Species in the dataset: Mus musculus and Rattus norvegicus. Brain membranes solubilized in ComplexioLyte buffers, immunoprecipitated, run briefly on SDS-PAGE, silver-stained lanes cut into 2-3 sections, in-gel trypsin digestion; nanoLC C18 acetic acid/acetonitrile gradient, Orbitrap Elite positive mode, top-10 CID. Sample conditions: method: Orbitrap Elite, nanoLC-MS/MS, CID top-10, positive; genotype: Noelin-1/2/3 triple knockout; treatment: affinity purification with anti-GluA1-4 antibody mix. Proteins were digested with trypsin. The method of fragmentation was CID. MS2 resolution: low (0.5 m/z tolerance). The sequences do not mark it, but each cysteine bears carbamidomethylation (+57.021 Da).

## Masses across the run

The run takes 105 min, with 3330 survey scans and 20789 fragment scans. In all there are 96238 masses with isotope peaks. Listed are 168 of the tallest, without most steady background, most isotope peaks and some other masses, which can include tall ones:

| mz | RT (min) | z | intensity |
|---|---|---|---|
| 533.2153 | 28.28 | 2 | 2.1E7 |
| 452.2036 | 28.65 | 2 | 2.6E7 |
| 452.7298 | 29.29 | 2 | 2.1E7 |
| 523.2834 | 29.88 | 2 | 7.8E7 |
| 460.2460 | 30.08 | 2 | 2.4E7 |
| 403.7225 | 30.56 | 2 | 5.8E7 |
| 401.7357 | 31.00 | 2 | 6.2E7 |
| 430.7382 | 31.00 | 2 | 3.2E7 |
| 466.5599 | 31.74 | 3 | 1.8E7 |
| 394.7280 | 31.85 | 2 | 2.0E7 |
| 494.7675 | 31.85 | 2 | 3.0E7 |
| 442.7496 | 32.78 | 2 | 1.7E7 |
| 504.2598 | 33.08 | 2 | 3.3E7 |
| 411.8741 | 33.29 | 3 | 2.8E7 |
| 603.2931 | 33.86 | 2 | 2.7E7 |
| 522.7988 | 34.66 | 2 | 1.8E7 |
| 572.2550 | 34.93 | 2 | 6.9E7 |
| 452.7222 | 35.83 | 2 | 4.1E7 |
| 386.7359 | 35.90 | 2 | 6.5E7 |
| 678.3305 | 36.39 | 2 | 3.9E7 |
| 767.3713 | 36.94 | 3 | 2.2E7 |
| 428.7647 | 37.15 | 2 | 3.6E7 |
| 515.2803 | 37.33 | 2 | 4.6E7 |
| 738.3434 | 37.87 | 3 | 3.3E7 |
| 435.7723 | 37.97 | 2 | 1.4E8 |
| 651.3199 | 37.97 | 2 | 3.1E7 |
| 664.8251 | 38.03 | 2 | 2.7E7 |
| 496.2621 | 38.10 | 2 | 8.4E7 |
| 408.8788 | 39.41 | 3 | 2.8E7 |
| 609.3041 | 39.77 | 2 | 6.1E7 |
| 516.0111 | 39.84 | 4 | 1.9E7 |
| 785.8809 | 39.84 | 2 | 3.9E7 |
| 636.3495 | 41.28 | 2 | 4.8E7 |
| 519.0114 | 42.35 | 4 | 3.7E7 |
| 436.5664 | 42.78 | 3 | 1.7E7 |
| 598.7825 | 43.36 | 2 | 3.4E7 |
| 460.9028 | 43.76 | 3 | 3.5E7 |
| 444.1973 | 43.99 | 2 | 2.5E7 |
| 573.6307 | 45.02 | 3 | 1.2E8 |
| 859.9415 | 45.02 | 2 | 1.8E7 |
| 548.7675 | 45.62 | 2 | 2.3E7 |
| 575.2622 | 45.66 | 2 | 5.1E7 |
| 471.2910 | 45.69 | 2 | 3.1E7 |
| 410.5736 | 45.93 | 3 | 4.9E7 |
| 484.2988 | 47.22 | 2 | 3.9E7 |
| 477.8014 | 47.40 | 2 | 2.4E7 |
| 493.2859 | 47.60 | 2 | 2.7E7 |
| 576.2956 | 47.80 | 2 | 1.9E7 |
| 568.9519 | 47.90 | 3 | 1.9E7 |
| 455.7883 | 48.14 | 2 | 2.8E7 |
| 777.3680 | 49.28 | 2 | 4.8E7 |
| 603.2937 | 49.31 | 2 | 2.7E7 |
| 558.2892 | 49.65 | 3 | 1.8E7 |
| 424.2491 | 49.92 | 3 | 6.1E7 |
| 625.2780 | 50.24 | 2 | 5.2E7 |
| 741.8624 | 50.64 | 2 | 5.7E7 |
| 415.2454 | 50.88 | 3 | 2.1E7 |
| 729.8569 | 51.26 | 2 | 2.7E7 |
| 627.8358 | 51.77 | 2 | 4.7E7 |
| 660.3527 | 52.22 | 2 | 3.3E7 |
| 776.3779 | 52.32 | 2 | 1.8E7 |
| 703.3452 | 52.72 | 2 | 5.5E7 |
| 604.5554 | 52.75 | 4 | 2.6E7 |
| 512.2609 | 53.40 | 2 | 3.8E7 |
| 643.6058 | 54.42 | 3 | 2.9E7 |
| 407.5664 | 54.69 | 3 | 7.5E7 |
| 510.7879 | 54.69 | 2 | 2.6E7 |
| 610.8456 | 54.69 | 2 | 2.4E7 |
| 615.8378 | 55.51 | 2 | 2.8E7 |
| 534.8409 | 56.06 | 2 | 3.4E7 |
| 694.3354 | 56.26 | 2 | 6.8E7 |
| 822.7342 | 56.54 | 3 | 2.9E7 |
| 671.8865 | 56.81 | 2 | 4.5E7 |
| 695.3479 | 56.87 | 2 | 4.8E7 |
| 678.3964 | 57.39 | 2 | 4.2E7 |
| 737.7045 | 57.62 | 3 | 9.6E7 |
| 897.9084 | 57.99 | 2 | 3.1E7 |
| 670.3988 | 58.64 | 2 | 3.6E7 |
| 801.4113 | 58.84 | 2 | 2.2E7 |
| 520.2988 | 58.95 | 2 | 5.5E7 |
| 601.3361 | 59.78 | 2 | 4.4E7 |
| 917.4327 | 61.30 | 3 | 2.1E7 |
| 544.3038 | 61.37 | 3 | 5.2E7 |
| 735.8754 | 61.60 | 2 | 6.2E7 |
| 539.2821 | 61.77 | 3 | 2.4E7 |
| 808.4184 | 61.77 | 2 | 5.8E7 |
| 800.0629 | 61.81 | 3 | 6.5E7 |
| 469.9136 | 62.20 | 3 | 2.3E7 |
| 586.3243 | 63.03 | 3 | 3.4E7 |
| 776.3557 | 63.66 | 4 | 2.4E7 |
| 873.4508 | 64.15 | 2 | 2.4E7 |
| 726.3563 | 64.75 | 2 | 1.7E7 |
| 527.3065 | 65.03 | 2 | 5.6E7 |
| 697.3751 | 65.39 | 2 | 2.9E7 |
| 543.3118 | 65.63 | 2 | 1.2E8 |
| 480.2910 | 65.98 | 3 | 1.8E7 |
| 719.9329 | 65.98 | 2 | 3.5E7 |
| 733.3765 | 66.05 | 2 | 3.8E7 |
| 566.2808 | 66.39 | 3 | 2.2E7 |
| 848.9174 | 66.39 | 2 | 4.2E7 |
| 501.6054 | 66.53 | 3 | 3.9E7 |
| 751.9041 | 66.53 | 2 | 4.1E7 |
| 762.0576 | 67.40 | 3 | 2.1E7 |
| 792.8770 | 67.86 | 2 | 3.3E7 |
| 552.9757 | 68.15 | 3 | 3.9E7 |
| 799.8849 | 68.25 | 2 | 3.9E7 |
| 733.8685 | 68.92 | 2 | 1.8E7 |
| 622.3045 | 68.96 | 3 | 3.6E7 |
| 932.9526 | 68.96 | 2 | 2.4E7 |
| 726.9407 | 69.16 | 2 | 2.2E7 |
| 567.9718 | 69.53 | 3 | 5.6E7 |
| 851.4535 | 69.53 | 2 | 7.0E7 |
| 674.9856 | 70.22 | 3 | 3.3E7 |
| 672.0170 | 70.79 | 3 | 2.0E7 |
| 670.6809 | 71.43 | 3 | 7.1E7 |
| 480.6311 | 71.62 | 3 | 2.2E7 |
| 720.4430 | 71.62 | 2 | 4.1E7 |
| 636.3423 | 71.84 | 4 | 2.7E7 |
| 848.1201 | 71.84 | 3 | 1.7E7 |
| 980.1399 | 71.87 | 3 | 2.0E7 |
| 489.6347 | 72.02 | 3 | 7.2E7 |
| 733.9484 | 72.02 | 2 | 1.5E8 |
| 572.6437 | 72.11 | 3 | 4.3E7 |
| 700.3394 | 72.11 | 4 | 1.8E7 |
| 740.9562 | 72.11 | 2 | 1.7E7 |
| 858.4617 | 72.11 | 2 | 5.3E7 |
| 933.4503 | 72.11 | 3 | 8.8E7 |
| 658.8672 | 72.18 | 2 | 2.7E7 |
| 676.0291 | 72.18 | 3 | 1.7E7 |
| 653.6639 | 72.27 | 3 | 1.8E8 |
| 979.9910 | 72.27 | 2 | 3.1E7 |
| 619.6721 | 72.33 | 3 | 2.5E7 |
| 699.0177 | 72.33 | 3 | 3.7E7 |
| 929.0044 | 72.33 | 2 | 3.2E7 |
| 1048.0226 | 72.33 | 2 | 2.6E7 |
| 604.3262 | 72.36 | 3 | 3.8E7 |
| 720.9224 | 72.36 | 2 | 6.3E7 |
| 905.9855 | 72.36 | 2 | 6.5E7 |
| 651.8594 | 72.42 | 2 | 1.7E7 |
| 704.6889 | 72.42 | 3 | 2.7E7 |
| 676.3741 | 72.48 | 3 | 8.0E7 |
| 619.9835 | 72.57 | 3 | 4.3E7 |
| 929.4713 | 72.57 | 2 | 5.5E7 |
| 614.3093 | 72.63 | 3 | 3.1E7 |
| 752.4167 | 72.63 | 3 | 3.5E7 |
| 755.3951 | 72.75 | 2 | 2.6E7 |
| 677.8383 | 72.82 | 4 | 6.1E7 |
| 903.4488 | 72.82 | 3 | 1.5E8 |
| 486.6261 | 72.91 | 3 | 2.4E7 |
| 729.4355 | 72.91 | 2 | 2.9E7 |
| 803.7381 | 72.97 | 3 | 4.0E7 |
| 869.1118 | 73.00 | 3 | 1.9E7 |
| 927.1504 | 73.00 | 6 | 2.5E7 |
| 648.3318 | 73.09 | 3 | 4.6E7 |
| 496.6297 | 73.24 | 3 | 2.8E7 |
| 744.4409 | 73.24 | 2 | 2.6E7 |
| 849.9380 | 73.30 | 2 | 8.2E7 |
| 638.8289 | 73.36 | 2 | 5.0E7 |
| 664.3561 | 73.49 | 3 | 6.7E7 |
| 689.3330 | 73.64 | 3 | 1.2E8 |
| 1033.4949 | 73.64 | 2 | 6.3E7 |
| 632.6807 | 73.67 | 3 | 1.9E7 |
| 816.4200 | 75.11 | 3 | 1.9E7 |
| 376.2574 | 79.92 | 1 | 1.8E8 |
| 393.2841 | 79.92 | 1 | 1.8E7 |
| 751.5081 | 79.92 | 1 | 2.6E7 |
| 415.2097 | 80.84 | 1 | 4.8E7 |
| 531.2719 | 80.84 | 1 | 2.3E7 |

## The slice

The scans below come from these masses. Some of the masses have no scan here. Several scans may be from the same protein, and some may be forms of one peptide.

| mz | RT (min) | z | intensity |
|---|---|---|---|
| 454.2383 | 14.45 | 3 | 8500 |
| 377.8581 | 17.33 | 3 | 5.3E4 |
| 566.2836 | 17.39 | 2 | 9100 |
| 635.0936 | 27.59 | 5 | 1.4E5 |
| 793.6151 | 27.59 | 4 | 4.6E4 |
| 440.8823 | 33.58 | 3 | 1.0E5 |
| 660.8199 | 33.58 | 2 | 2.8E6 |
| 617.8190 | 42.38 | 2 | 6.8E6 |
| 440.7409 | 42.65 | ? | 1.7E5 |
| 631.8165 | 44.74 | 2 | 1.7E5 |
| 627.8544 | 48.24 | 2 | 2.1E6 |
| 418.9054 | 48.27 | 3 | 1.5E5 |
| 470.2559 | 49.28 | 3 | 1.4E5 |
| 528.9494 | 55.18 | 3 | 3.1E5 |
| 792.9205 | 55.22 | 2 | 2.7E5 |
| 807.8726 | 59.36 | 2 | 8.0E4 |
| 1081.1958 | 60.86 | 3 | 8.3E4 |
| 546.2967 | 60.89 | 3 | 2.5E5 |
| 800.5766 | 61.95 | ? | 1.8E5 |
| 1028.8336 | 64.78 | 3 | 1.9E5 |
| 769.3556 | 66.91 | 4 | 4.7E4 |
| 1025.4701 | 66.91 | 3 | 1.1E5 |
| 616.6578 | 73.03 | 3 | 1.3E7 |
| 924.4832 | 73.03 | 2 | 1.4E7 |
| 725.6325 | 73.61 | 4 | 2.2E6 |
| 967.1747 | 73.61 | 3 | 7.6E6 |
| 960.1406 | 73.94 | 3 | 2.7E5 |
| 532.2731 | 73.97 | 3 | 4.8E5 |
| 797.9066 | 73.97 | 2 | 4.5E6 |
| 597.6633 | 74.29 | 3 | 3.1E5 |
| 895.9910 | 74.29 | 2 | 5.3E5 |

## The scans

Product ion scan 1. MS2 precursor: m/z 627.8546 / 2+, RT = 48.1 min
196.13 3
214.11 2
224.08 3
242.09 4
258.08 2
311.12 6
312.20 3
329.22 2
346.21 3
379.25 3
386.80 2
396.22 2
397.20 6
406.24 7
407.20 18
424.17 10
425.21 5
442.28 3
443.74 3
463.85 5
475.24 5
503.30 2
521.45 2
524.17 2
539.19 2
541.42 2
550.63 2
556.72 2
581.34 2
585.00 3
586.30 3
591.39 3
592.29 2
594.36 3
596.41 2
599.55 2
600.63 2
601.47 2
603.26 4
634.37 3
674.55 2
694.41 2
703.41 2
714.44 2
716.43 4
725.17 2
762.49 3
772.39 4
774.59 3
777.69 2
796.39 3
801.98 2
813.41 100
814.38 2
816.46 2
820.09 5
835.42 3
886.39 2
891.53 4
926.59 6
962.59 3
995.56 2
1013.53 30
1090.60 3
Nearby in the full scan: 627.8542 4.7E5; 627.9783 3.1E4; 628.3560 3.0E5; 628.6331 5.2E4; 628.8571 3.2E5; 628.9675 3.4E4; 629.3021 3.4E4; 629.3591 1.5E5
Assigned peaks: 346.21 y(3) +AQK, 475.24 y(4) +E, 603.26 y(5) +Q, 716.43 y(6) +L, 813.41 y(7) +P, 407.20 y(7)^2+, 926.59 y(8) +L, 463.85 y(8)^2+, 1013.53 y(9) +S, 242.09 b(2) +QL, 442.28 b(4) +SL, 586.30 y(5)-NH3, 796.39 y(7)-NH3, 995.56 y(9)-H2O, 224.08 b(2)-H2O, 311.12 b(3)-H2O, 424.17 b(4)-H2O, 634.37 b(6)-H2O, 762.49 b(7)-H2O, 891.53 b(8)-H2O, 962.59 b(9)-H2O, 1090.60 b(10)-H2O, 214.11 a(2), 814.38 y(7) isotope
Plausible peptides:
  QLSLPLQEAQK | confident
From: AP-2 complex subunit alpha-1 (Ap2a1, P17426)

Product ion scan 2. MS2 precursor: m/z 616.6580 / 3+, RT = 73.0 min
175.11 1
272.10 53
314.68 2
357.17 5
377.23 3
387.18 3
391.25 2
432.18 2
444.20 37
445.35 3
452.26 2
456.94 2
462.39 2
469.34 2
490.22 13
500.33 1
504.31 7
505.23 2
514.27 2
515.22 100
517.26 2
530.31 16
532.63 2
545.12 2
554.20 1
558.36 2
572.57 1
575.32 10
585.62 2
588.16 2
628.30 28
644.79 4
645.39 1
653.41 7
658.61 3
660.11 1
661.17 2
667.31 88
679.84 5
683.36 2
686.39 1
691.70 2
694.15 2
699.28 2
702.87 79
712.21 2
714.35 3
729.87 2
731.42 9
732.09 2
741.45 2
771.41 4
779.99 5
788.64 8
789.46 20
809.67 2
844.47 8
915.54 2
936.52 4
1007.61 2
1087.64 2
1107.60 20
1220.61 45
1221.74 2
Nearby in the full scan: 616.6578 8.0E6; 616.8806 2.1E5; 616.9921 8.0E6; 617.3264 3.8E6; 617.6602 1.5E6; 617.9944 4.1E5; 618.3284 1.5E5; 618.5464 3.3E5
Assigned peaks: 272.10 y(2) +PR, 387.18 y(3) +D, 444.20 y(4) +G, 515.22 y(5) +A, 628.30 y(6) +I, 530.31 y(10)^2+, 679.84 y(13)^2+ +LGE, 377.23 b(4), 490.22 b(5) +I, 789.46 b(8) +LGE, 936.52 b(9) +F, 1107.60 b(11) +GN, 1220.61 b(12) +L, 667.31 b(13)^2+ +I, 702.87 b(14)^2+ +A, 731.42 b(15)^2+ +G, 788.64 b(16)^2+ +D, 771.41 b(8)-H2O, 779.99 b(16)-H2O^2+, 575.32 a(6), 445.35 y(4) isotope, 1221.74 b(12) isotope
Plausible peptides:
  VGGYILGEFGNLIAGDPR | confident
From: AP-2 complex subunit alpha-1 (Ap2a1, P17426) (or a close relative)

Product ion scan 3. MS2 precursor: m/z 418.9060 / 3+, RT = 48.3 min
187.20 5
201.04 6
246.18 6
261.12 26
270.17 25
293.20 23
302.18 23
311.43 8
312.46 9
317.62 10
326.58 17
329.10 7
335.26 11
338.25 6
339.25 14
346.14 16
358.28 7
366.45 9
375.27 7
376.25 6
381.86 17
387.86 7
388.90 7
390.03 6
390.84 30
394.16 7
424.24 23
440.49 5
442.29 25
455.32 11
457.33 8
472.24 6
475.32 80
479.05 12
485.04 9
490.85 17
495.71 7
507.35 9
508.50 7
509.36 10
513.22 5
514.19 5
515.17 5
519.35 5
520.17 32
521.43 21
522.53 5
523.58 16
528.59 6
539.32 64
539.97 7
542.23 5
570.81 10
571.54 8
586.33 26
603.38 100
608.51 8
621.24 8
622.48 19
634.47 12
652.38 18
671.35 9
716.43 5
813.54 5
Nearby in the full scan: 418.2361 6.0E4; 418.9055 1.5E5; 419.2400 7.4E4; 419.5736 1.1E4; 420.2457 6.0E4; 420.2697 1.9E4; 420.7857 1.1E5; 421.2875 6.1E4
The same neutral mass as scan 1, at another charge and at about the same time. The peaks in common include that scan's b(4), y(3), y(4), y(5), y(6) and y(7).
Assigned peaks: 346.14 y(3) +AQK, 475.32 y(4) +E, 603.38 y(5) +Q, 302.18 y(5)^2+, 716.43 y(6) +L, 813.54 y(7) +P, 507.35 y(9)^2+ +SL, 442.29 b(4), 539.32 b(5) +P, 270.17 b(5)^2+, 652.38 b(6) +L, 390.84 b(7)^2+ +Q, 490.85 b(9)^2+ +EA, 586.33 y(5)-NH3, 424.24 b(4)-H2O, 261.12 b(5)-H2O^2+, 381.86 b(7)-H2O^2+
Plausible peptides:
  QLSLPLQEAQK | confident
From: AP-2 complex subunit alpha-1 (Ap2a1, P17426)

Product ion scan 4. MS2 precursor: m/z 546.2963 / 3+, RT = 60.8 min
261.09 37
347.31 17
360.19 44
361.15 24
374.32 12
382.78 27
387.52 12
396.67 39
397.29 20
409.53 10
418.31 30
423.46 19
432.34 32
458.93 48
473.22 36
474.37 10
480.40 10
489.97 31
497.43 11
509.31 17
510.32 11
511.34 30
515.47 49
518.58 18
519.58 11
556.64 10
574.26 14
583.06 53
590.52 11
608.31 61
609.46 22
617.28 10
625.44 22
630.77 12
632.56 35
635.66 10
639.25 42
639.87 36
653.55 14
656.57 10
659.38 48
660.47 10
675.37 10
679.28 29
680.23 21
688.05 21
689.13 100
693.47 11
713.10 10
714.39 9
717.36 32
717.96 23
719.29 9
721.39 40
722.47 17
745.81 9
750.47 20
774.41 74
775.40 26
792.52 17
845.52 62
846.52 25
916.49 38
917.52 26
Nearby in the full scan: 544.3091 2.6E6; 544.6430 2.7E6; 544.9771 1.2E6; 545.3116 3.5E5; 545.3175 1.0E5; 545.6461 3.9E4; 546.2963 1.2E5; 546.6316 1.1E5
Assigned peaks: 261.09 y(3) +GGK, 360.19 y(4) +V, 473.22 y(5) +L, 659.38 y(6) +W, 774.41 y(7) +D, 845.52 y(8) +A, 916.49 y(9) +A, 458.93 y(9)^2+, 515.47 y(10)^2+ +I, 509.31 b(5), 608.31 b(6) +V, 721.39 b(7) +I, 792.52 b(8) +A, 396.67 b(8)^2+, 432.34 b(9)^2+ +A, 489.97 b(10)^2+ +D, 583.06 b(11)^2+ +W, 639.25 b(12)^2+ +L, 689.13 b(13)^2+ +V, 717.36 b(14)^2+ +G, 745.81 b(15)^2+ +G, 423.46 y(8)^2+ or b(9)-H2O^2+, 474.37 y(5) isotope, 609.46 b(6) isotope, 660.47 y(6) isotope, 722.47 b(7) isotope, 846.52 y(8) isotope, 917.52 y(9) isotope
Plausible peptides:
  SHQGVVIAADWLVGGK | confident
From: WD repeat-containing protein 37 (Wdr37, Q8CBE3)

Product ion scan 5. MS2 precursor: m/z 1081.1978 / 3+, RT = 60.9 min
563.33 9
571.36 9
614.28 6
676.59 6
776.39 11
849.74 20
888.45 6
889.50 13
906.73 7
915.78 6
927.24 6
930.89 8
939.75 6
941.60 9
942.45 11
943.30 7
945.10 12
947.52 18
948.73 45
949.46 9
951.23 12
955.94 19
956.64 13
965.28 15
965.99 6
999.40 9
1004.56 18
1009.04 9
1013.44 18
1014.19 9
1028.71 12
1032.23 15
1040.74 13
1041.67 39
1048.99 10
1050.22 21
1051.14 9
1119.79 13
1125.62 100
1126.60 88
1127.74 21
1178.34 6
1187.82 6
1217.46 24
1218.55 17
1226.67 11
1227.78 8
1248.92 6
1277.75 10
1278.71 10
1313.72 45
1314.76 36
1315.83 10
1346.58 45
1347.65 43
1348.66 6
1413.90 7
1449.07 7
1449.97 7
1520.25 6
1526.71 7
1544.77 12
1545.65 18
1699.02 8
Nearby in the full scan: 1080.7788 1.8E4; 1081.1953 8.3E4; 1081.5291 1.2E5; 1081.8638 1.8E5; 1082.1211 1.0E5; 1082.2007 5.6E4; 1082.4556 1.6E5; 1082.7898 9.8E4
Assigned peaks: 571.36 y(5), 941.60 y(9), 1028.71 y(10) +S, 1125.62 y(11) +P, 563.33 y(11)^2+, 1226.67 y(12) +T, 1313.72 y(13) +S, 849.74 y(17)^2+, 948.73 y(19)^2+ +PT, 1013.44 y(20)^2+ +E, 1119.79 y(23)^2+ +GGV, 776.39 b(7), 889.50 b(8) +I, 1217.46 b(12), 1346.58 b(13) +E, 1544.77 b(15) +PT, 915.78 b(18)^2+ +PST, 965.28 b(19)^2+ +V, 1449.07 b(29)^2+, 939.75 y(19)-H2O^2+, 1526.71 b(15)-H2O, 955.94 b(19)-H2O^2+, 1050.22 b(21)-H2O^2+, 1126.60 y(11) isotope, 1218.55 b(12) isotope, 1227.78 y(12) isotope, 1314.76 y(13) isotope, 1347.65 b(13) isotope
Plausible peptides:
  RDTSSNDIN(deam)GGVEPTPSTVSTPSPSADLLGLR | possible
From: AP-2 complex subunit alpha-1 (Ap2a1, P17426), if the peptide is right

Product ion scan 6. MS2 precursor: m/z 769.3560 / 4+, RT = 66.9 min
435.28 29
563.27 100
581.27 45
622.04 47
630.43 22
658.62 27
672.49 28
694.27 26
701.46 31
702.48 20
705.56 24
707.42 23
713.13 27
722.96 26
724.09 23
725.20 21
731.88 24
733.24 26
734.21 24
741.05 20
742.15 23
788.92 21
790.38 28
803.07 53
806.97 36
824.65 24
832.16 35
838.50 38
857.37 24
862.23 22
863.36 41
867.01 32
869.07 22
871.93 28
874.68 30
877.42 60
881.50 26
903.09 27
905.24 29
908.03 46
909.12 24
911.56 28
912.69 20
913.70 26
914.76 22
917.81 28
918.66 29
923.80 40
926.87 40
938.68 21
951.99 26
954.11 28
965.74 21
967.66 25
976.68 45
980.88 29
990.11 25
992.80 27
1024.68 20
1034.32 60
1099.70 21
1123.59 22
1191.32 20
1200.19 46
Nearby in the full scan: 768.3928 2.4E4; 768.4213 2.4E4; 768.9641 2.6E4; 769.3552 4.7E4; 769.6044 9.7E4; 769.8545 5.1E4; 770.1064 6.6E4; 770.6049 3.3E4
Assigned peaks: 435.28 y(3) +EMR, 563.27 y(4) +Q, 790.38 y(6) +NI, 877.42 y(7) +S, 1123.59 y(9) +DM, 806.97 y(13)^2+, 857.37 y(14)^2+ +T, 908.03 y(15)^2+ +T, 731.88 b(13)^2+, 926.87 b(16)^2+ +FNE, 976.68 b(17)^2+ +V, 1034.32 b(18)^2+ +D, 1099.70 b(19)^2+ +M, 1200.19 b(21)^2+ +SN, 722.96 b(13)-H2O^2+
Plausible peptides:
  LKEAQNTCAMLTTFNEVDMSNIQEMR | confident
From: Dihydrolipoyllysine-residue succinyltransferase component of 2-oxoglutarate dehydrogenase complex, mitochondrial (Dlst, Q9D2G2)

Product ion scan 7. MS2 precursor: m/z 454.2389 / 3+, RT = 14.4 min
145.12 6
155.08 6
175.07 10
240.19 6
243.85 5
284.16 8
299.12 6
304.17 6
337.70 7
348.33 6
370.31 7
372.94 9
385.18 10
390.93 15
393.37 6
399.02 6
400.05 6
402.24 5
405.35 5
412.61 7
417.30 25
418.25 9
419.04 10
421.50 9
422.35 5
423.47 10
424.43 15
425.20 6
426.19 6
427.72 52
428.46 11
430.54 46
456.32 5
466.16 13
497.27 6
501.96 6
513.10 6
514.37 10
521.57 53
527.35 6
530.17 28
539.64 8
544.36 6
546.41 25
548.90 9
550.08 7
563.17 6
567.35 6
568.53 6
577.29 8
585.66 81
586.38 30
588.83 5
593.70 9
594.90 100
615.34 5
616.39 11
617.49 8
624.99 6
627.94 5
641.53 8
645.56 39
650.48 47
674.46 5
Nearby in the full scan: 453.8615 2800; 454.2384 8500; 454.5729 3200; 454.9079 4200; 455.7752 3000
Assigned peaks: 175.07 y(1) +R, 304.17 y(2) +E, 417.30 y(3) +L, 546.41 y(4) +E, 674.46 y(5) +K, 466.16 y(7)^2+ +KE, 594.90 y(9)^2+ +EQ, 645.56 y(10)^2+ +T, 284.16 b(3)-H2O, 145.12 a(2), 418.25 y(3) isotope
Plausible peptides:
  ATEQKEKELER | confident
From: Microtubule-associated protein 1A (Map1a, Q9QYR6)

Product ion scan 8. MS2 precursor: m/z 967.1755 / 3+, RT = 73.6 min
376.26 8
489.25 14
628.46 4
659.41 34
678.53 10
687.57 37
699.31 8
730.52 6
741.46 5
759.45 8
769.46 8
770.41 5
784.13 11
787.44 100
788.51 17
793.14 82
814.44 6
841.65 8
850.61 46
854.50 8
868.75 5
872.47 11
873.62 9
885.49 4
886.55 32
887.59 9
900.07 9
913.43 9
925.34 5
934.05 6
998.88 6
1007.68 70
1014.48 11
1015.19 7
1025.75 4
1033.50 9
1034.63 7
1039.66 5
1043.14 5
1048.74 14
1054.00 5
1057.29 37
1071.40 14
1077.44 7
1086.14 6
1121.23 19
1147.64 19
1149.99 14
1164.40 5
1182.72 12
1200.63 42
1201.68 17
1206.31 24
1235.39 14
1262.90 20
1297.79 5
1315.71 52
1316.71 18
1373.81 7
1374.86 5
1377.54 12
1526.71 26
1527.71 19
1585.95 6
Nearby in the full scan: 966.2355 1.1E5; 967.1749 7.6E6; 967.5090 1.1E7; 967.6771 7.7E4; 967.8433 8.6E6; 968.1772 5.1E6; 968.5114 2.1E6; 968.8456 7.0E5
Assigned peaks: 376.26 y(3) +QTK, 489.25 y(4) +I, 659.41 y(6) +GI, 730.52 y(7) +A, 787.44 y(8) +G, 886.55 y(9) +V, 1033.50 y(10) +F, 1147.64 y(11) +N, 1373.81 y(13) +PE, 687.57 y(13)^2+, 793.14 y(15)^2+ +PN, 850.61 y(16)^2+ +D, 900.07 y(17)^2+ +V, 1014.48 y(19)^2+ +DN, 1071.40 y(20)^2+ +L, 1235.39 y(24)^2+, 759.45 b(8), 872.47 b(9) +L, 1200.63 b(12) +DNV, 1315.71 b(13) +D, 1526.71 b(15) +PN, 934.05 b(18)^2+ +PEN, 1007.68 b(19)^2+ +F, 1057.29 b(20)^2+ +V, 1121.23 b(22)^2+ +GA, 1149.99 b(23)^2+ +G, 1206.31 b(24)^2+ +I, 1262.90 b(25)^2+ +I, 1377.54 b(27)^2+ +QT, 769.46 y(8)-H2O, 784.13 y(15)-H2O^2+, 741.46 b(8)-H2O, 854.50 b(9)-H2O, 1182.72 b(12)-H2O, 788.51 y(8) isotope, 887.59 y(9) isotope, 1034.63 y(10) isotope, 1201.68 b(12) isotope, 1316.71 b(13) isotope, 1374.86 y(13) isotope, 1527.71 b(15) isotope
Plausible peptides:
  LLGFGSALLDNVDPNPENFVGAGIIQTK | confident
From: AP-2 complex subunit alpha-1 (Ap2a1, P17426)

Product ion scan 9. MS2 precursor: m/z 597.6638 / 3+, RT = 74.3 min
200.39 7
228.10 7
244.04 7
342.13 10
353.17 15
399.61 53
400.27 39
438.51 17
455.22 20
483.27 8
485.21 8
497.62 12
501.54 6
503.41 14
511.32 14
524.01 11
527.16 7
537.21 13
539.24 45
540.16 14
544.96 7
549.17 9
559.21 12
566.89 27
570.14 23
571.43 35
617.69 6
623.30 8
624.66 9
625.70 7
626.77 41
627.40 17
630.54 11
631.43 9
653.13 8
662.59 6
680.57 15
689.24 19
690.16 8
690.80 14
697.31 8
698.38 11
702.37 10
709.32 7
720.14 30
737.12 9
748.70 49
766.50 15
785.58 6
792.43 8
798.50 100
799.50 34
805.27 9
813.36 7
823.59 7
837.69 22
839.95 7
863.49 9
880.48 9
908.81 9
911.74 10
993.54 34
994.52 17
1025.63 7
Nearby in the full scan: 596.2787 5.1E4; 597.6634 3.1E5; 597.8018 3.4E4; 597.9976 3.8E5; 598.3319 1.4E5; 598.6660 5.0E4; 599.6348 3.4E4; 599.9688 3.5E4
Assigned peaks: 630.54 y(5), 798.50 y(7) +PA, 1025.63 y(9) +NI, 570.14 y(10)^2+ +I, 626.77 y(11)^2+ +N, 720.14 y(12)^2+ +W, 748.70 y(13)^2+ +G, 805.27 y(14)^2+ +I, 353.17 b(4), 539.24 b(5) +W, 766.50 b(7) +NI, 880.48 b(8) +N, 993.54 b(9) +I, 497.62 b(9)^2+, 511.32 a(5), 540.16 b(5) isotope, 799.50 y(7) isotope, 994.52 b(9) isotope
Plausible peptides:
  (pyro)-QAIGWNINIPALLQEK | confident
From: WD repeat-containing protein 37 (Wdr37, Q8CBE3)

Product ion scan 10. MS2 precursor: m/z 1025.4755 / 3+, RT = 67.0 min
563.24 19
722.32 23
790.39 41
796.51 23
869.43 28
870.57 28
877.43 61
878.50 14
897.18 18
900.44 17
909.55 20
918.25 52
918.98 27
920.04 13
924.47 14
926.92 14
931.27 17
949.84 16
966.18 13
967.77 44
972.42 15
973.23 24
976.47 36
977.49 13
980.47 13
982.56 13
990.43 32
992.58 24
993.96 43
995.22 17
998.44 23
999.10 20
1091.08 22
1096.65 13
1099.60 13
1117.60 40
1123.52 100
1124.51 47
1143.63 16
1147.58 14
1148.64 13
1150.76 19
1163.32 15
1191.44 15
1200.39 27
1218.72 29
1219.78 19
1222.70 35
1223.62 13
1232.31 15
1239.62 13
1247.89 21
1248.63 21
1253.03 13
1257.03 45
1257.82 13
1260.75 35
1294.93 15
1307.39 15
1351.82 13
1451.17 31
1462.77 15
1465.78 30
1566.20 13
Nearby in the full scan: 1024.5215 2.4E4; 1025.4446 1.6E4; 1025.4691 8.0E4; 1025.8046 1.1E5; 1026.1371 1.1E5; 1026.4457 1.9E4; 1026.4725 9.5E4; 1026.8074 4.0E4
The same neutral mass as scan 6, at another charge and at about the same time. Recurring here: scan 6's b(16)^2+, b(17)^2+, b(19)^2+, b(21)^2+, y(4), y(6), y(7) and y(9).
Assigned peaks: 563.24 y(4), 790.39 y(6) +NI, 877.43 y(7) +S, 1123.52 y(9) +DM, 1222.70 y(10) +V, 1351.82 y(11) +E, 1465.78 y(12) +N, 1253.03 y(21)^2+, 1147.58 b(10), 1260.75 b(11) +L, 1462.77 b(13) +TT, 926.92 b(16)^2+ +FNE, 976.47 b(17)^2+ +V, 1099.60 b(19)^2+ +DM, 1200.39 b(21)^2+ +SN, 1257.03 b(22)^2+ +I, 998.44 b(9)-H2O, 796.51 b(14)-H2O^2+, 918.25 b(16)-H2O^2+, 1247.89 b(22)-H2O^2+, 878.50 y(7) isotope, 1124.51 y(9) isotope, 1148.64 b(10) isotope, 1223.62 y(10) isotope
Plausible peptides:
  LKEAQNTCAMLTTFNEVDMSNIQEMR | probable
From: Dihydrolipoyllysine-residue succinyltransferase component of 2-oxoglutarate dehydrogenase complex, mitochondrial (Dlst, Q9D2G2)

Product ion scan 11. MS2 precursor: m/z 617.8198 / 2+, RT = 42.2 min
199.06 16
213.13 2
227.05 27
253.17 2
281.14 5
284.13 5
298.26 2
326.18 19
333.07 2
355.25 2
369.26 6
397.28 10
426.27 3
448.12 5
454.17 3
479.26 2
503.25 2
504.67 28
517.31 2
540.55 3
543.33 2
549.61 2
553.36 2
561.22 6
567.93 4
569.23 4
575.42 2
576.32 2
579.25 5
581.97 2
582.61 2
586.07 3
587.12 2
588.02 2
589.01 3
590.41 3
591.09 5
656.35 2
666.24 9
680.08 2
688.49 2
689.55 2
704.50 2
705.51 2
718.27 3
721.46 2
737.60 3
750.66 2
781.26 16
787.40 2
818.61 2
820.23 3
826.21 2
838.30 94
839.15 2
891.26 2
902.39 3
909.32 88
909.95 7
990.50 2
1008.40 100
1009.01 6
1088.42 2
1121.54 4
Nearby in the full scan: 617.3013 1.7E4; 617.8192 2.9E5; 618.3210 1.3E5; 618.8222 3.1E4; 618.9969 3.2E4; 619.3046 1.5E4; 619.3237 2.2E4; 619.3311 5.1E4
Assigned peaks: 333.07 y(3) +SVK, 448.12 y(4) +D, 579.25 y(5) +M, 666.24 y(6) +S, 781.26 y(7) +D, 838.30 y(8) +G, 909.32 y(9) +A, 1008.40 y(10) +V, 504.67 y(10)^2+, 1121.54 y(11) +L, 227.05 b(2) +IL, 326.18 b(3) +V, 397.28 b(4) +A, 454.17 b(5) +G, 569.23 b(6) +D, 787.40 b(8) +SM, 902.39 b(9) +D, 1088.42 b(11) +SV, 820.23 y(8)-H2O, 891.26 y(9)-H2O, 199.06 a(2), 369.26 a(4), 426.27 a(5), 839.15 y(8) isotope
Plausible peptides:
  ILVAGDSMDSVK | confident
From: AP-2 complex subunit alpha-1 (Ap2a1, P17426)

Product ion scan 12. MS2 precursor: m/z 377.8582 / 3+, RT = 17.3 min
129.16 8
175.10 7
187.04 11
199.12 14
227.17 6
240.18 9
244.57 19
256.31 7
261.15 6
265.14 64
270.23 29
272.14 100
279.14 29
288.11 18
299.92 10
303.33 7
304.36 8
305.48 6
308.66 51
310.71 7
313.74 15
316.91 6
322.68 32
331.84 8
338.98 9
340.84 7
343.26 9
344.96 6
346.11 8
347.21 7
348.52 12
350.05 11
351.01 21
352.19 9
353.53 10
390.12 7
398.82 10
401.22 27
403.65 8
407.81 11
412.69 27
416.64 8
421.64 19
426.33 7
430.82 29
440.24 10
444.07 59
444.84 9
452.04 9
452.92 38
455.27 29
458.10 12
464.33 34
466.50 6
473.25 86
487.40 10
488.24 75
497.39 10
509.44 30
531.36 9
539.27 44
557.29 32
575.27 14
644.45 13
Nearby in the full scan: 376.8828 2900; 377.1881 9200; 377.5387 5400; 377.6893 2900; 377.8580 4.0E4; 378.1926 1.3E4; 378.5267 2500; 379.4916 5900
Assigned peaks: 175.10 y(1) +R, 272.14 y(2) +P, 401.22 y(3) +E, 488.24 y(4) +S, 575.27 y(5) +S, 288.11 y(5)^2+, 344.96 y(6)^2+ +L, 473.25 y(8)^2+ +KE, 187.04 b(2) +GE, 444.07 b(4) +KE, 557.29 b(5) +L, 322.68 b(6)^2+ +S, 430.82 b(8)^2+ +SE, 279.14 b(5)^2+ or y(5)-H2O^2+
Plausible peptides:
  GEKELSSEPR | confident
From: Microtubule-associated protein 1A (Map1a, Q9QYR6)

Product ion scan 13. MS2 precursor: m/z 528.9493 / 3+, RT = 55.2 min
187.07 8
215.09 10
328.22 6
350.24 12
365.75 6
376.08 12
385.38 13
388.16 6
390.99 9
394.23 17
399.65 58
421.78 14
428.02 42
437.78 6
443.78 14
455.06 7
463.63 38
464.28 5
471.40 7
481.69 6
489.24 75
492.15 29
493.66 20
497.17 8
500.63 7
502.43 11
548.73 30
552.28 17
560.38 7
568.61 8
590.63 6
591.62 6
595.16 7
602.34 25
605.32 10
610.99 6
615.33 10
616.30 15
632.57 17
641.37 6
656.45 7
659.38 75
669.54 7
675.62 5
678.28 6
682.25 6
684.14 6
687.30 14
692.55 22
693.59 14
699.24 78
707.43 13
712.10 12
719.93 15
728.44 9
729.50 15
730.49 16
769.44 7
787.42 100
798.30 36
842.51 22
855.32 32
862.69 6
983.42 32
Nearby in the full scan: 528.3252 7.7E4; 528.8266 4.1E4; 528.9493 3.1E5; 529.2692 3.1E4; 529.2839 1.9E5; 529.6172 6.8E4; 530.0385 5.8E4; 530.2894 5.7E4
Compared with scan 8, this peptide measures about 1314.68 Da lighter. The peaks in common include scan 8's y(3), y(4), y(6), y(7), y(8) and y(13)^2+. Moved by the same mass, divided by the ion's charge: that scan's b(19)^2+ to 350.24 (b(6)^2+ here), b(20)^2+ to 399.65 (b(7)^2+ here), b(22)^2+ to 463.63 (b(9)^2+ here), b(24)^2+ to 548.73 (b(11)^2+ here), b(25)^2+ to 605.32 (b(12)^2+ here).
Assigned peaks: 376.08 y(3) +QTK, 489.24 y(4) +I, 602.34 y(5) +I, 659.38 y(6) +G, 730.49 y(7) +A, 365.75 y(7)^2+, 787.42 y(8) +G, 394.23 y(8)^2+, 443.78 y(9)^2+ +V, 687.30 y(13)^2+, 552.28 b(5), 699.24 b(6) +F, 350.24 b(6)^2+, 798.30 b(7) +V, 399.65 b(7)^2+, 855.32 b(8) +G, 428.02 b(8)^2+, 463.63 b(9)^2+ +A, 983.42 b(10) +G, 492.15 b(10)^2+, 548.73 b(11)^2+ +I, 605.32 b(12)^2+ +I, 669.54 b(13)^2+ +Q, 719.93 b(14)^2+ +T, 641.37 y(6)-H2O, 769.44 y(8)-H2O, 385.38 y(8)-H2O^2+, 682.25 b(6)-NH3
Plausible peptides:
  PNPENFVGAGIIQTK | confident
From: AP-2 complex subunit alpha-1 (Ap2a1, P17426)

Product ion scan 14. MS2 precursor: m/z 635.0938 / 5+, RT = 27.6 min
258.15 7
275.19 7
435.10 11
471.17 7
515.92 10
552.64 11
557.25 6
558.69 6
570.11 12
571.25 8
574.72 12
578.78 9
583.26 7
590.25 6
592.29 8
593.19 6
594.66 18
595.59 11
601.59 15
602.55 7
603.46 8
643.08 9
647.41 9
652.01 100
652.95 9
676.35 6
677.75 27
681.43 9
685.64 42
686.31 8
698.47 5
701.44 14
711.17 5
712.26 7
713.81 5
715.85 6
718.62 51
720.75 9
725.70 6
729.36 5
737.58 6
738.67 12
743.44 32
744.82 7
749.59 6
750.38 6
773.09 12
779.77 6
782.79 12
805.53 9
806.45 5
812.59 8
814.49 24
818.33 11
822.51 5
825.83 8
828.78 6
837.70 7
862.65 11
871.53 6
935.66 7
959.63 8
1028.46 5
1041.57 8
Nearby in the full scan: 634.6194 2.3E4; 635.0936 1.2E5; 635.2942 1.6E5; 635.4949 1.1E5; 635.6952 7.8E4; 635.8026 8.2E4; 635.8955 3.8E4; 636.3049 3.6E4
Assigned peaks: 275.19 y(2) +QK, 592.29 y(5) +TSE, 603.46 y(11)^2+, 652.01 y(12)^2+ +P, 773.09 y(14)^2+ +NK, 515.92 y(14)^3+, 837.70 y(15)^2+ +E, 959.63 y(17)^2+ +DE, 677.75 y(18)^3+ +L, 701.44 y(19)^3+ +A, 782.79 y(21)^3+ +DE, 570.11 b(5), 698.47 b(6) +Q, 471.17 b(8)^2+ +KD, 685.64 b(12)^2+, 814.49 b(14)^2+ +EE, 871.53 b(15)^2+ +N, 935.66 b(16)^2+ +K, 258.15 y(2)-NH3, 805.53 b(14)-H2O^2+, 818.33 y(7)-NH3 or b(22)^3+
Plausible peptides:
  DSVMHQKDEALDEENKPGGQQDKTSEQK | confident
From: Microtubule-associated protein 1A (Map1a, Q9QYR6)

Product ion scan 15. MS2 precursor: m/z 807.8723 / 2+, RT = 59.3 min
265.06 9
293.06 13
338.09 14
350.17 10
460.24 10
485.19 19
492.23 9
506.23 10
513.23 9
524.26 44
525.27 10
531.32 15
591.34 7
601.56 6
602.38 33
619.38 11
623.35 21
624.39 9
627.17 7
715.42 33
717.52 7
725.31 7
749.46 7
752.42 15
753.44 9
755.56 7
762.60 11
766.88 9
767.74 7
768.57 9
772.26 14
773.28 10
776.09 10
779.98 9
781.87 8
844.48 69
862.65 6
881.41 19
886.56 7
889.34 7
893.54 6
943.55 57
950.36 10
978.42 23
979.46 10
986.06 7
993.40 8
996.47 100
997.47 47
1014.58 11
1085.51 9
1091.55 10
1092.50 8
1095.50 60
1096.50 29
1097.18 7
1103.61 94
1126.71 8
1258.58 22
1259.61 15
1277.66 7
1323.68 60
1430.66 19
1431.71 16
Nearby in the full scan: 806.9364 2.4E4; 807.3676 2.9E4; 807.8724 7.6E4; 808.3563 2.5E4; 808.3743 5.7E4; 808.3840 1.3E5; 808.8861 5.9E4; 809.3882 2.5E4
Assigned peaks: 338.09 y(2) +YR, 524.26 y(3) +W, 623.35 y(4) +V, 752.42 y(5) +E, 881.41 y(6) +E, 996.47 y(7) +S(fo), 1095.50 y(8) +V, 1258.58 y(9) +Y, 1430.66 y(11) +GD, 619.38 b(6), 1091.55 b(10), 1277.66 b(11) +W, 506.23 y(3)-H2O, 978.42 y(7)-H2O, 492.23 a(5), 591.34 a(6), 525.27 y(3) isotope, 624.39 y(4) isotope, 753.44 y(5) isotope, 997.47 y(7) isotope, 1092.50 b(10) isotope, 1096.50 y(8) isotope, 1259.61 y(9) isotope, 1431.71 y(11) isotope
Plausible peptides:
  IAGDYVS(fo)EEVWYR | probable
From: AP-2 complex subunit alpha-1 (Ap2a1, P17426) (or a close relative)

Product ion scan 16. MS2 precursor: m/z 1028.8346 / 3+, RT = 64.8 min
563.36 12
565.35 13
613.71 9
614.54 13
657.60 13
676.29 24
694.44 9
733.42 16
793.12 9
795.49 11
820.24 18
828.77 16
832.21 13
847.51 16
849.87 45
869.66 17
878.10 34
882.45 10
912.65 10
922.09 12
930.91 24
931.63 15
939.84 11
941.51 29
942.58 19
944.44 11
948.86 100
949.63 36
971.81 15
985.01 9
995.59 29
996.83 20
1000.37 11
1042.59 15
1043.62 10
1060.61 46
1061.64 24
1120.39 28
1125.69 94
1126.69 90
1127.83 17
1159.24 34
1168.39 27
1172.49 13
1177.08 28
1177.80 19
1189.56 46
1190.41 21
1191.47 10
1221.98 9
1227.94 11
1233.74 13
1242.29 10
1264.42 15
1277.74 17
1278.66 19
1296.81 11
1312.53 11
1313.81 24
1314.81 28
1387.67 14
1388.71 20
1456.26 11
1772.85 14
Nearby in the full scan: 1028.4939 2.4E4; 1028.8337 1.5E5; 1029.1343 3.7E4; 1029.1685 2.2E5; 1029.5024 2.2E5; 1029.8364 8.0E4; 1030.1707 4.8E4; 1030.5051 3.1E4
Assigned peaks: 941.51 y(9), 1125.69 y(11) +PS, 563.36 y(11)^2+, 1313.81 y(13) +ST, 657.60 y(13)^2+, 849.87 y(17)^2+, 948.86 y(19)^2+ +PT, 733.42 b(7), 847.51 b(8) +N, 1060.61 b(11) +GGV, 1189.56 b(12) +E, 1387.67 b(14) +PT, 944.44 b(10)-NH3, 1042.59 b(11)-H2O, 1172.49 b(12)-NH3, 942.58 y(9) isotope, 1043.62 b(11)-H2O isotope, 1061.64 b(11) isotope, 1190.41 b(12) isotope
Plausible peptides:
  DTSSNDINGGVEPTPSTVSTPSPSADLLGLR | probable
From: AP-2 complex subunit alpha-1 (Ap2a1, P17426)

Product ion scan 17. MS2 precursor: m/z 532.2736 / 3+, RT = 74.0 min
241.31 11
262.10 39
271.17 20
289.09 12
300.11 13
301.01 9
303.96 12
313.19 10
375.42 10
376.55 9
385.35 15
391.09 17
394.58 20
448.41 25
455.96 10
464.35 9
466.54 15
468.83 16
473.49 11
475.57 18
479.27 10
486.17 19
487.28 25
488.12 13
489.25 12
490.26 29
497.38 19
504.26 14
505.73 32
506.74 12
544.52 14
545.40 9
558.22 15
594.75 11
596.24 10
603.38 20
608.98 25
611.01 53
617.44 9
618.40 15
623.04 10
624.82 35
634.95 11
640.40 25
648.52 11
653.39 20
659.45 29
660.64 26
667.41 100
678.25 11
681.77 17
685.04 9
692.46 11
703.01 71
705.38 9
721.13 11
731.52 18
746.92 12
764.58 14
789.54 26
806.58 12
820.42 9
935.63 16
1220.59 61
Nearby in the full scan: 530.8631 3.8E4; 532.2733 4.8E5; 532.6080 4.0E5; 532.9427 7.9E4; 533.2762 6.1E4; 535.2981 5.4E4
Against scan 2, the neutral mass is about 253.15 Da lighter. The peaks in common include that scan's b(5), b(8), b(12), b(13)^2+, b(14)^2+ and b(15)^2+. Shifted by that mass: that scan's y(5) to 262.10 (y(3) here).
Assigned peaks: 262.10 y(3) +AGD, 659.45 y(7), 806.58 y(8) +F, 935.63 y(9) +E, 490.26 b(5), 603.38 b(6) +L, 789.54 b(8) +GE, 468.83 b(9)^2+ +F, 497.38 b(10)^2+ +G, 1220.59 b(12) +NL, 611.01 b(12)^2+, 667.41 b(13)^2+ +I, 703.01 b(14)^2+ +A, 731.52 b(15)^2+ +G
Plausible peptides:
  VGGYILGEFGNLIAGD | confident
From: AP-2 complex subunit alpha-1 (Ap2a1, P17426) (or a close relative)

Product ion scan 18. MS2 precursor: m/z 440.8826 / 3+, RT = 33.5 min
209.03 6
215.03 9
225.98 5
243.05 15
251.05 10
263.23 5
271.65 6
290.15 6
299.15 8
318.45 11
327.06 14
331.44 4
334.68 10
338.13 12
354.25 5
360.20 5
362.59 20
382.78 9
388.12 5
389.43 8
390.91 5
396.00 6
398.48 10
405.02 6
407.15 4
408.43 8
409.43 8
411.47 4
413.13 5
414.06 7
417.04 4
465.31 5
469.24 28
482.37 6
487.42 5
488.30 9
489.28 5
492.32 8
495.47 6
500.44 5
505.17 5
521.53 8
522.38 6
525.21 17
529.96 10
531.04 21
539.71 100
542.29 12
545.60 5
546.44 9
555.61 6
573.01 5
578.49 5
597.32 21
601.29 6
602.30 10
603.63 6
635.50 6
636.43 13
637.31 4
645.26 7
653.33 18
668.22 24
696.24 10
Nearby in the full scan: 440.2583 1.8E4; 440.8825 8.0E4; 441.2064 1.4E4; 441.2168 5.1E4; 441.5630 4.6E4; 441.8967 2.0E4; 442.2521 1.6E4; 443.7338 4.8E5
Assigned peaks: 338.13 y(2) +YR, 469.24 y(3) +M, 597.32 y(4) +Q, 668.22 y(5) +A, 334.68 y(5)^2+, 539.71 y(9)^2+, 243.05 b(2) +LE, 525.21 b(5) +PNA, 653.33 b(6) +Q, 327.06 b(6)^2+, 362.59 b(7)^2+ +A, 492.32 b(9)^2+ +QM, 215.03 a(2)
Plausible peptides:
  LEPNAQAQMYR | confident
From: AP-2 complex subunit alpha-1 (Ap2a1, P17426)

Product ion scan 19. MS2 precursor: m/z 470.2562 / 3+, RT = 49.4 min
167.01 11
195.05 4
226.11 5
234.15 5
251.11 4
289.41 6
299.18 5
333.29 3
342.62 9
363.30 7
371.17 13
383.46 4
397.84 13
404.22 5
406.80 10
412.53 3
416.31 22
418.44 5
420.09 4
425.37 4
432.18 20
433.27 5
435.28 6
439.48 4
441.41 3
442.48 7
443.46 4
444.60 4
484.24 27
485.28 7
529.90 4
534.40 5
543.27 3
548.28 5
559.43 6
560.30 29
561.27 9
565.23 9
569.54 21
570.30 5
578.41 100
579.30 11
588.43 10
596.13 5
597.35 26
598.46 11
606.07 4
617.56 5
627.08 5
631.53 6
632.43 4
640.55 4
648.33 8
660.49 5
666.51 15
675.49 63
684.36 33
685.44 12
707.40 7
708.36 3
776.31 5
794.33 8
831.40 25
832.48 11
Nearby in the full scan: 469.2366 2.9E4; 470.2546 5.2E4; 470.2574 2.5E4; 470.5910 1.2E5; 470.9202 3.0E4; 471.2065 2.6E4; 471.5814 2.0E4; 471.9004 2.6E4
Assigned peaks: 234.15 y(2) +SK, 371.17 y(3) +H, 484.24 y(4) +L, 597.35 y(5) +L, 684.36 y(6) +S, 342.62 y(6)^2+, 831.40 y(7) +F, 416.31 y(7)^2+, 529.90 y(9)^2+ +VQ, 578.41 y(10)^2+ +P, 406.80 b(8)^2+, 588.43 b(11)^2+ +LLH, 432.18 b(5)-H2O, 794.33 b(8)-H2O, 397.84 b(8)-H2O^2+, 226.11 a(3), 433.27 b(5)-H2O isotope, 485.28 y(4) isotope, 598.46 y(5) isotope, 685.44 y(6) isotope, 832.48 y(7) isotope
Plausible peptides:
  S(-h2o)SPPVQFSLLHSK | possible
  SS(-h2o)PPVQFSLLHSK | possible
Positional isomers that this scan does not fully resolve.
From: AP-2 complex subunit alpha-1 (Ap2a1, P17426), if the peptide is right

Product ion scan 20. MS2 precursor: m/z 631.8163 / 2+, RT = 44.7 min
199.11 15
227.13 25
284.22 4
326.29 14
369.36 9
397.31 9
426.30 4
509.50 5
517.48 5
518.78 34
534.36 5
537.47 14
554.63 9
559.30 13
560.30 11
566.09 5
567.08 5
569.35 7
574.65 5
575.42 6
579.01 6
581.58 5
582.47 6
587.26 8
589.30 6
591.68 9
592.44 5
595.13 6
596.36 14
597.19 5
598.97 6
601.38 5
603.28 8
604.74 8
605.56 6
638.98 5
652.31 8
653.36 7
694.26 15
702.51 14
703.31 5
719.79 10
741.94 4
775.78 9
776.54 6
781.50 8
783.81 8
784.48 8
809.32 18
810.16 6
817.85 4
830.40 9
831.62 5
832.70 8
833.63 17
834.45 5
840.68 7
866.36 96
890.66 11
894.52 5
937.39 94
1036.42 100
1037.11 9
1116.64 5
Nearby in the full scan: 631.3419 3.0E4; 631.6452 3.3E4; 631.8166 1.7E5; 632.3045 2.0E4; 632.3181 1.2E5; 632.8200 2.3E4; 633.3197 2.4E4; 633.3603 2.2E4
Relative to scan 11, this peptide measures about 27.99 Da heavier. The peaks in common include scan 11's b(2), b(3), b(4) and b(6). Shifted by that mass: that scan's b(11) to 1116.64, y(6) to 694.26, y(7) to 809.32, y(8) to 866.36, y(9) to 937.39.
Assigned peaks: 694.26 y(6), 809.32 y(7) +D, 866.36 y(8) +G, 937.39 y(9) +A, 1036.42 y(10) +V, 518.78 y(10)^2+, 575.42 y(11)^2+ +L, 227.13 b(2) +IL, 326.29 b(3) +V, 397.31 b(4) +A, 569.35 b(6) +GD, 1116.64 b(11), 199.11 a(2), 369.36 a(4), 426.30 a(5), 810.16 y(7) isotope
Plausible peptides:
  ILVAGDS(fo)MDSVK | possible
  ILVAGDSMDS(fo)VK | unlikely
Positional isomers that this scan does not fully resolve.
From: AP-2 complex subunit alpha-1 (Ap2a1, P17426)

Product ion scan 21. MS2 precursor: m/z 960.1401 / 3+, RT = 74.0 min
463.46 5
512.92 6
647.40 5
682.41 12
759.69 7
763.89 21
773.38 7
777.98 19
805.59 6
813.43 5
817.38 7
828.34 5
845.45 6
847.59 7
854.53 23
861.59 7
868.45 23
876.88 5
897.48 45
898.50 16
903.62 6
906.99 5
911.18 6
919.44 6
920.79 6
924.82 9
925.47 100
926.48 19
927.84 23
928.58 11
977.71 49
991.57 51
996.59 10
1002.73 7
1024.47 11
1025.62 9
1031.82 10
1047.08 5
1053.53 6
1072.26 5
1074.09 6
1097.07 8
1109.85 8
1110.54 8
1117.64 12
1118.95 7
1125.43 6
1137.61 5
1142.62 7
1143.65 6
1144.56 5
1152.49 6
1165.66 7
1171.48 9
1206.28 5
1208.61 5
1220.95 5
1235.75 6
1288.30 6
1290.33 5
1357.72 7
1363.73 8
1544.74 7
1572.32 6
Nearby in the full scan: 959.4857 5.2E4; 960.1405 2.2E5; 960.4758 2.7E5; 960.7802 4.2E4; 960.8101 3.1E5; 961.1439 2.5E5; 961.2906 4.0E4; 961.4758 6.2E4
Assigned peaks: 828.34 y(7), 925.47 y(8) +P, 1024.47 y(9) +V, 512.92 y(9)^2+, 1171.48 y(10) +F, 1290.33 y(22)^2+, 1544.74 b(14), 854.53 b(15)^2+ +Y, 927.84 b(16)^2+ +F, 977.71 b(17)^2+ +V, 1363.73 b(13)-H2O, 682.41 b(13)-H2O^2+, 763.89 b(14)-H2O^2+, 845.45 b(15)-H2O^2+, 1357.72 b(24)-H2O^2+, 926.48 y(8) isotope, 1025.62 y(9) isotope
Plausible peptides:
  IVSSASTDLQDYTYYFVPAPWLS(fo)VK | unlikely
From: AP-2 complex subunit alpha-1 (Ap2a1, P17426), if the peptide is right

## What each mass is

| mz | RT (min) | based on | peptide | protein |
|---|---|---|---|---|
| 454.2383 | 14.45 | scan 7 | ATEQKEKELER | Map1a |
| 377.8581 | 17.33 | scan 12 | GEKELSSEPR | Map1a |
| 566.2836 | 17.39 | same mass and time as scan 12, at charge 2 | GEKELSSEPR | Map1a |
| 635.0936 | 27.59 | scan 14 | DSVMHQKDEALDEENKPGGQQDKTSEQK | Map1a |
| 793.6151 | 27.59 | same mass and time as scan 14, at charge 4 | DSVMHQKDEALDEENKPGGQQDKTSEQK | Map1a |
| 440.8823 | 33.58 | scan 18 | LEPNAQAQMYR | Ap2a1 |
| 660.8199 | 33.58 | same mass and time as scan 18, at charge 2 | LEPNAQAQMYR | Ap2a1 |
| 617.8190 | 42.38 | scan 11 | ILVAGDSMDSVK | Ap2a1 |
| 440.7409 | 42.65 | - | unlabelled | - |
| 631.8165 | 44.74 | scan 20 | ILVAGDS(fo)MDSVK (site uncertain) | Ap2a1 |
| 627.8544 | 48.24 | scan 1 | QLSLPLQEAQK | Ap2a1 |
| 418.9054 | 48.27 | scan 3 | QLSLPLQEAQK | Ap2a1 |
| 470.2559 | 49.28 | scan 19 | S(-h2o)SPPVQFSLLHSK (only a guess) | Ap2a1, if the peptide is right |
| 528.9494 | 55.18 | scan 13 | PNPENFVGAGIIQTK | Ap2a1 |
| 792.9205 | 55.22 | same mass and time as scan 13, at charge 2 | PNPENFVGAGIIQTK | Ap2a1 |
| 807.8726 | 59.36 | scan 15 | IAGDYVS(fo)EEVWYR | Ap2a1 (or a close relative) |
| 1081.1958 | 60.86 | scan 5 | RDTSSNDIN(deam)GGVEPTPSTVSTPSPSADLLGLR (only a guess) | Ap2a1, if the peptide is right |
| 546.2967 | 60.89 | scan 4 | SHQGVVIAADWLVGGK | Wdr37 |
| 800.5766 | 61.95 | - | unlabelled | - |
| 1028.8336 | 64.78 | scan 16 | DTSSNDINGGVEPTPSTVSTPSPSADLLGLR | Ap2a1 |
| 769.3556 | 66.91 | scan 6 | LKEAQNTCAMLTTFNEVDMSNIQEMR | Dlst |
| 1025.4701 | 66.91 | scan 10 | LKEAQNTCAMLTTFNEVDMSNIQEMR | Dlst |
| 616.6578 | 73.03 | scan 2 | VGGYILGEFGNLIAGDPR | Ap2a1 (or a close relative) |
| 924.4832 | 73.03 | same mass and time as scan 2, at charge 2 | VGGYILGEFGNLIAGDPR | Ap2a1 (or a close relative) |
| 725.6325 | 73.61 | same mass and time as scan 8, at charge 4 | LLGFGSALLDNVDPNPENFVGAGIIQTK | Ap2a1 |
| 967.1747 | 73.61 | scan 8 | LLGFGSALLDNVDPNPENFVGAGIIQTK | Ap2a1 |
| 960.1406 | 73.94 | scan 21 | IVSSASTDLQDYTYYFVPAPWLS(fo)VK (only a guess) | Ap2a1, if the peptide is right |
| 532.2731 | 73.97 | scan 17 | VGGYILGEFGNLIAGD | Ap2a1 (or a close relative) |
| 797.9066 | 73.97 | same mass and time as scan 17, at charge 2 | VGGYILGEFGNLIAGD | Ap2a1 (or a close relative) |
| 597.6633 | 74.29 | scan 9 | (pyro)-QAIGWNINIPALLQEK | Wdr37 |
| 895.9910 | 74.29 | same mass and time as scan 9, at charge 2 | (pyro)-QAIGWNINIPALLQEK | Wdr37 |

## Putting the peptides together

- Scans 1, 2, 3, 8, 11, 13, 15, 16, 17, 18 and 20: 9 peptides of AP-2 complex subunit alpha-1 (Ap2a1, P17426). These scans cover residues 154-165, 452-464, 499-516, 634-664, 881-891, 908-935 and 945-955 of its 977 residues. 3 of the peptides could also come from a close relative. Scans 5, 19 and 21 may belong here too.
- Scans 4 and 9: 2 peptides of WD repeat-containing protein 37 (Wdr37, Q8CBE3). These scans cover residues 281-296 and 481-496 of its 496 residues.
- Scans 7, 12 and 14: 3 peptides of Microtubule-associated protein 1A (Map1a, Q9QYR6). These scans cover residues 494-503, 1337-1347 and 1369-1396 of its 2776 residues.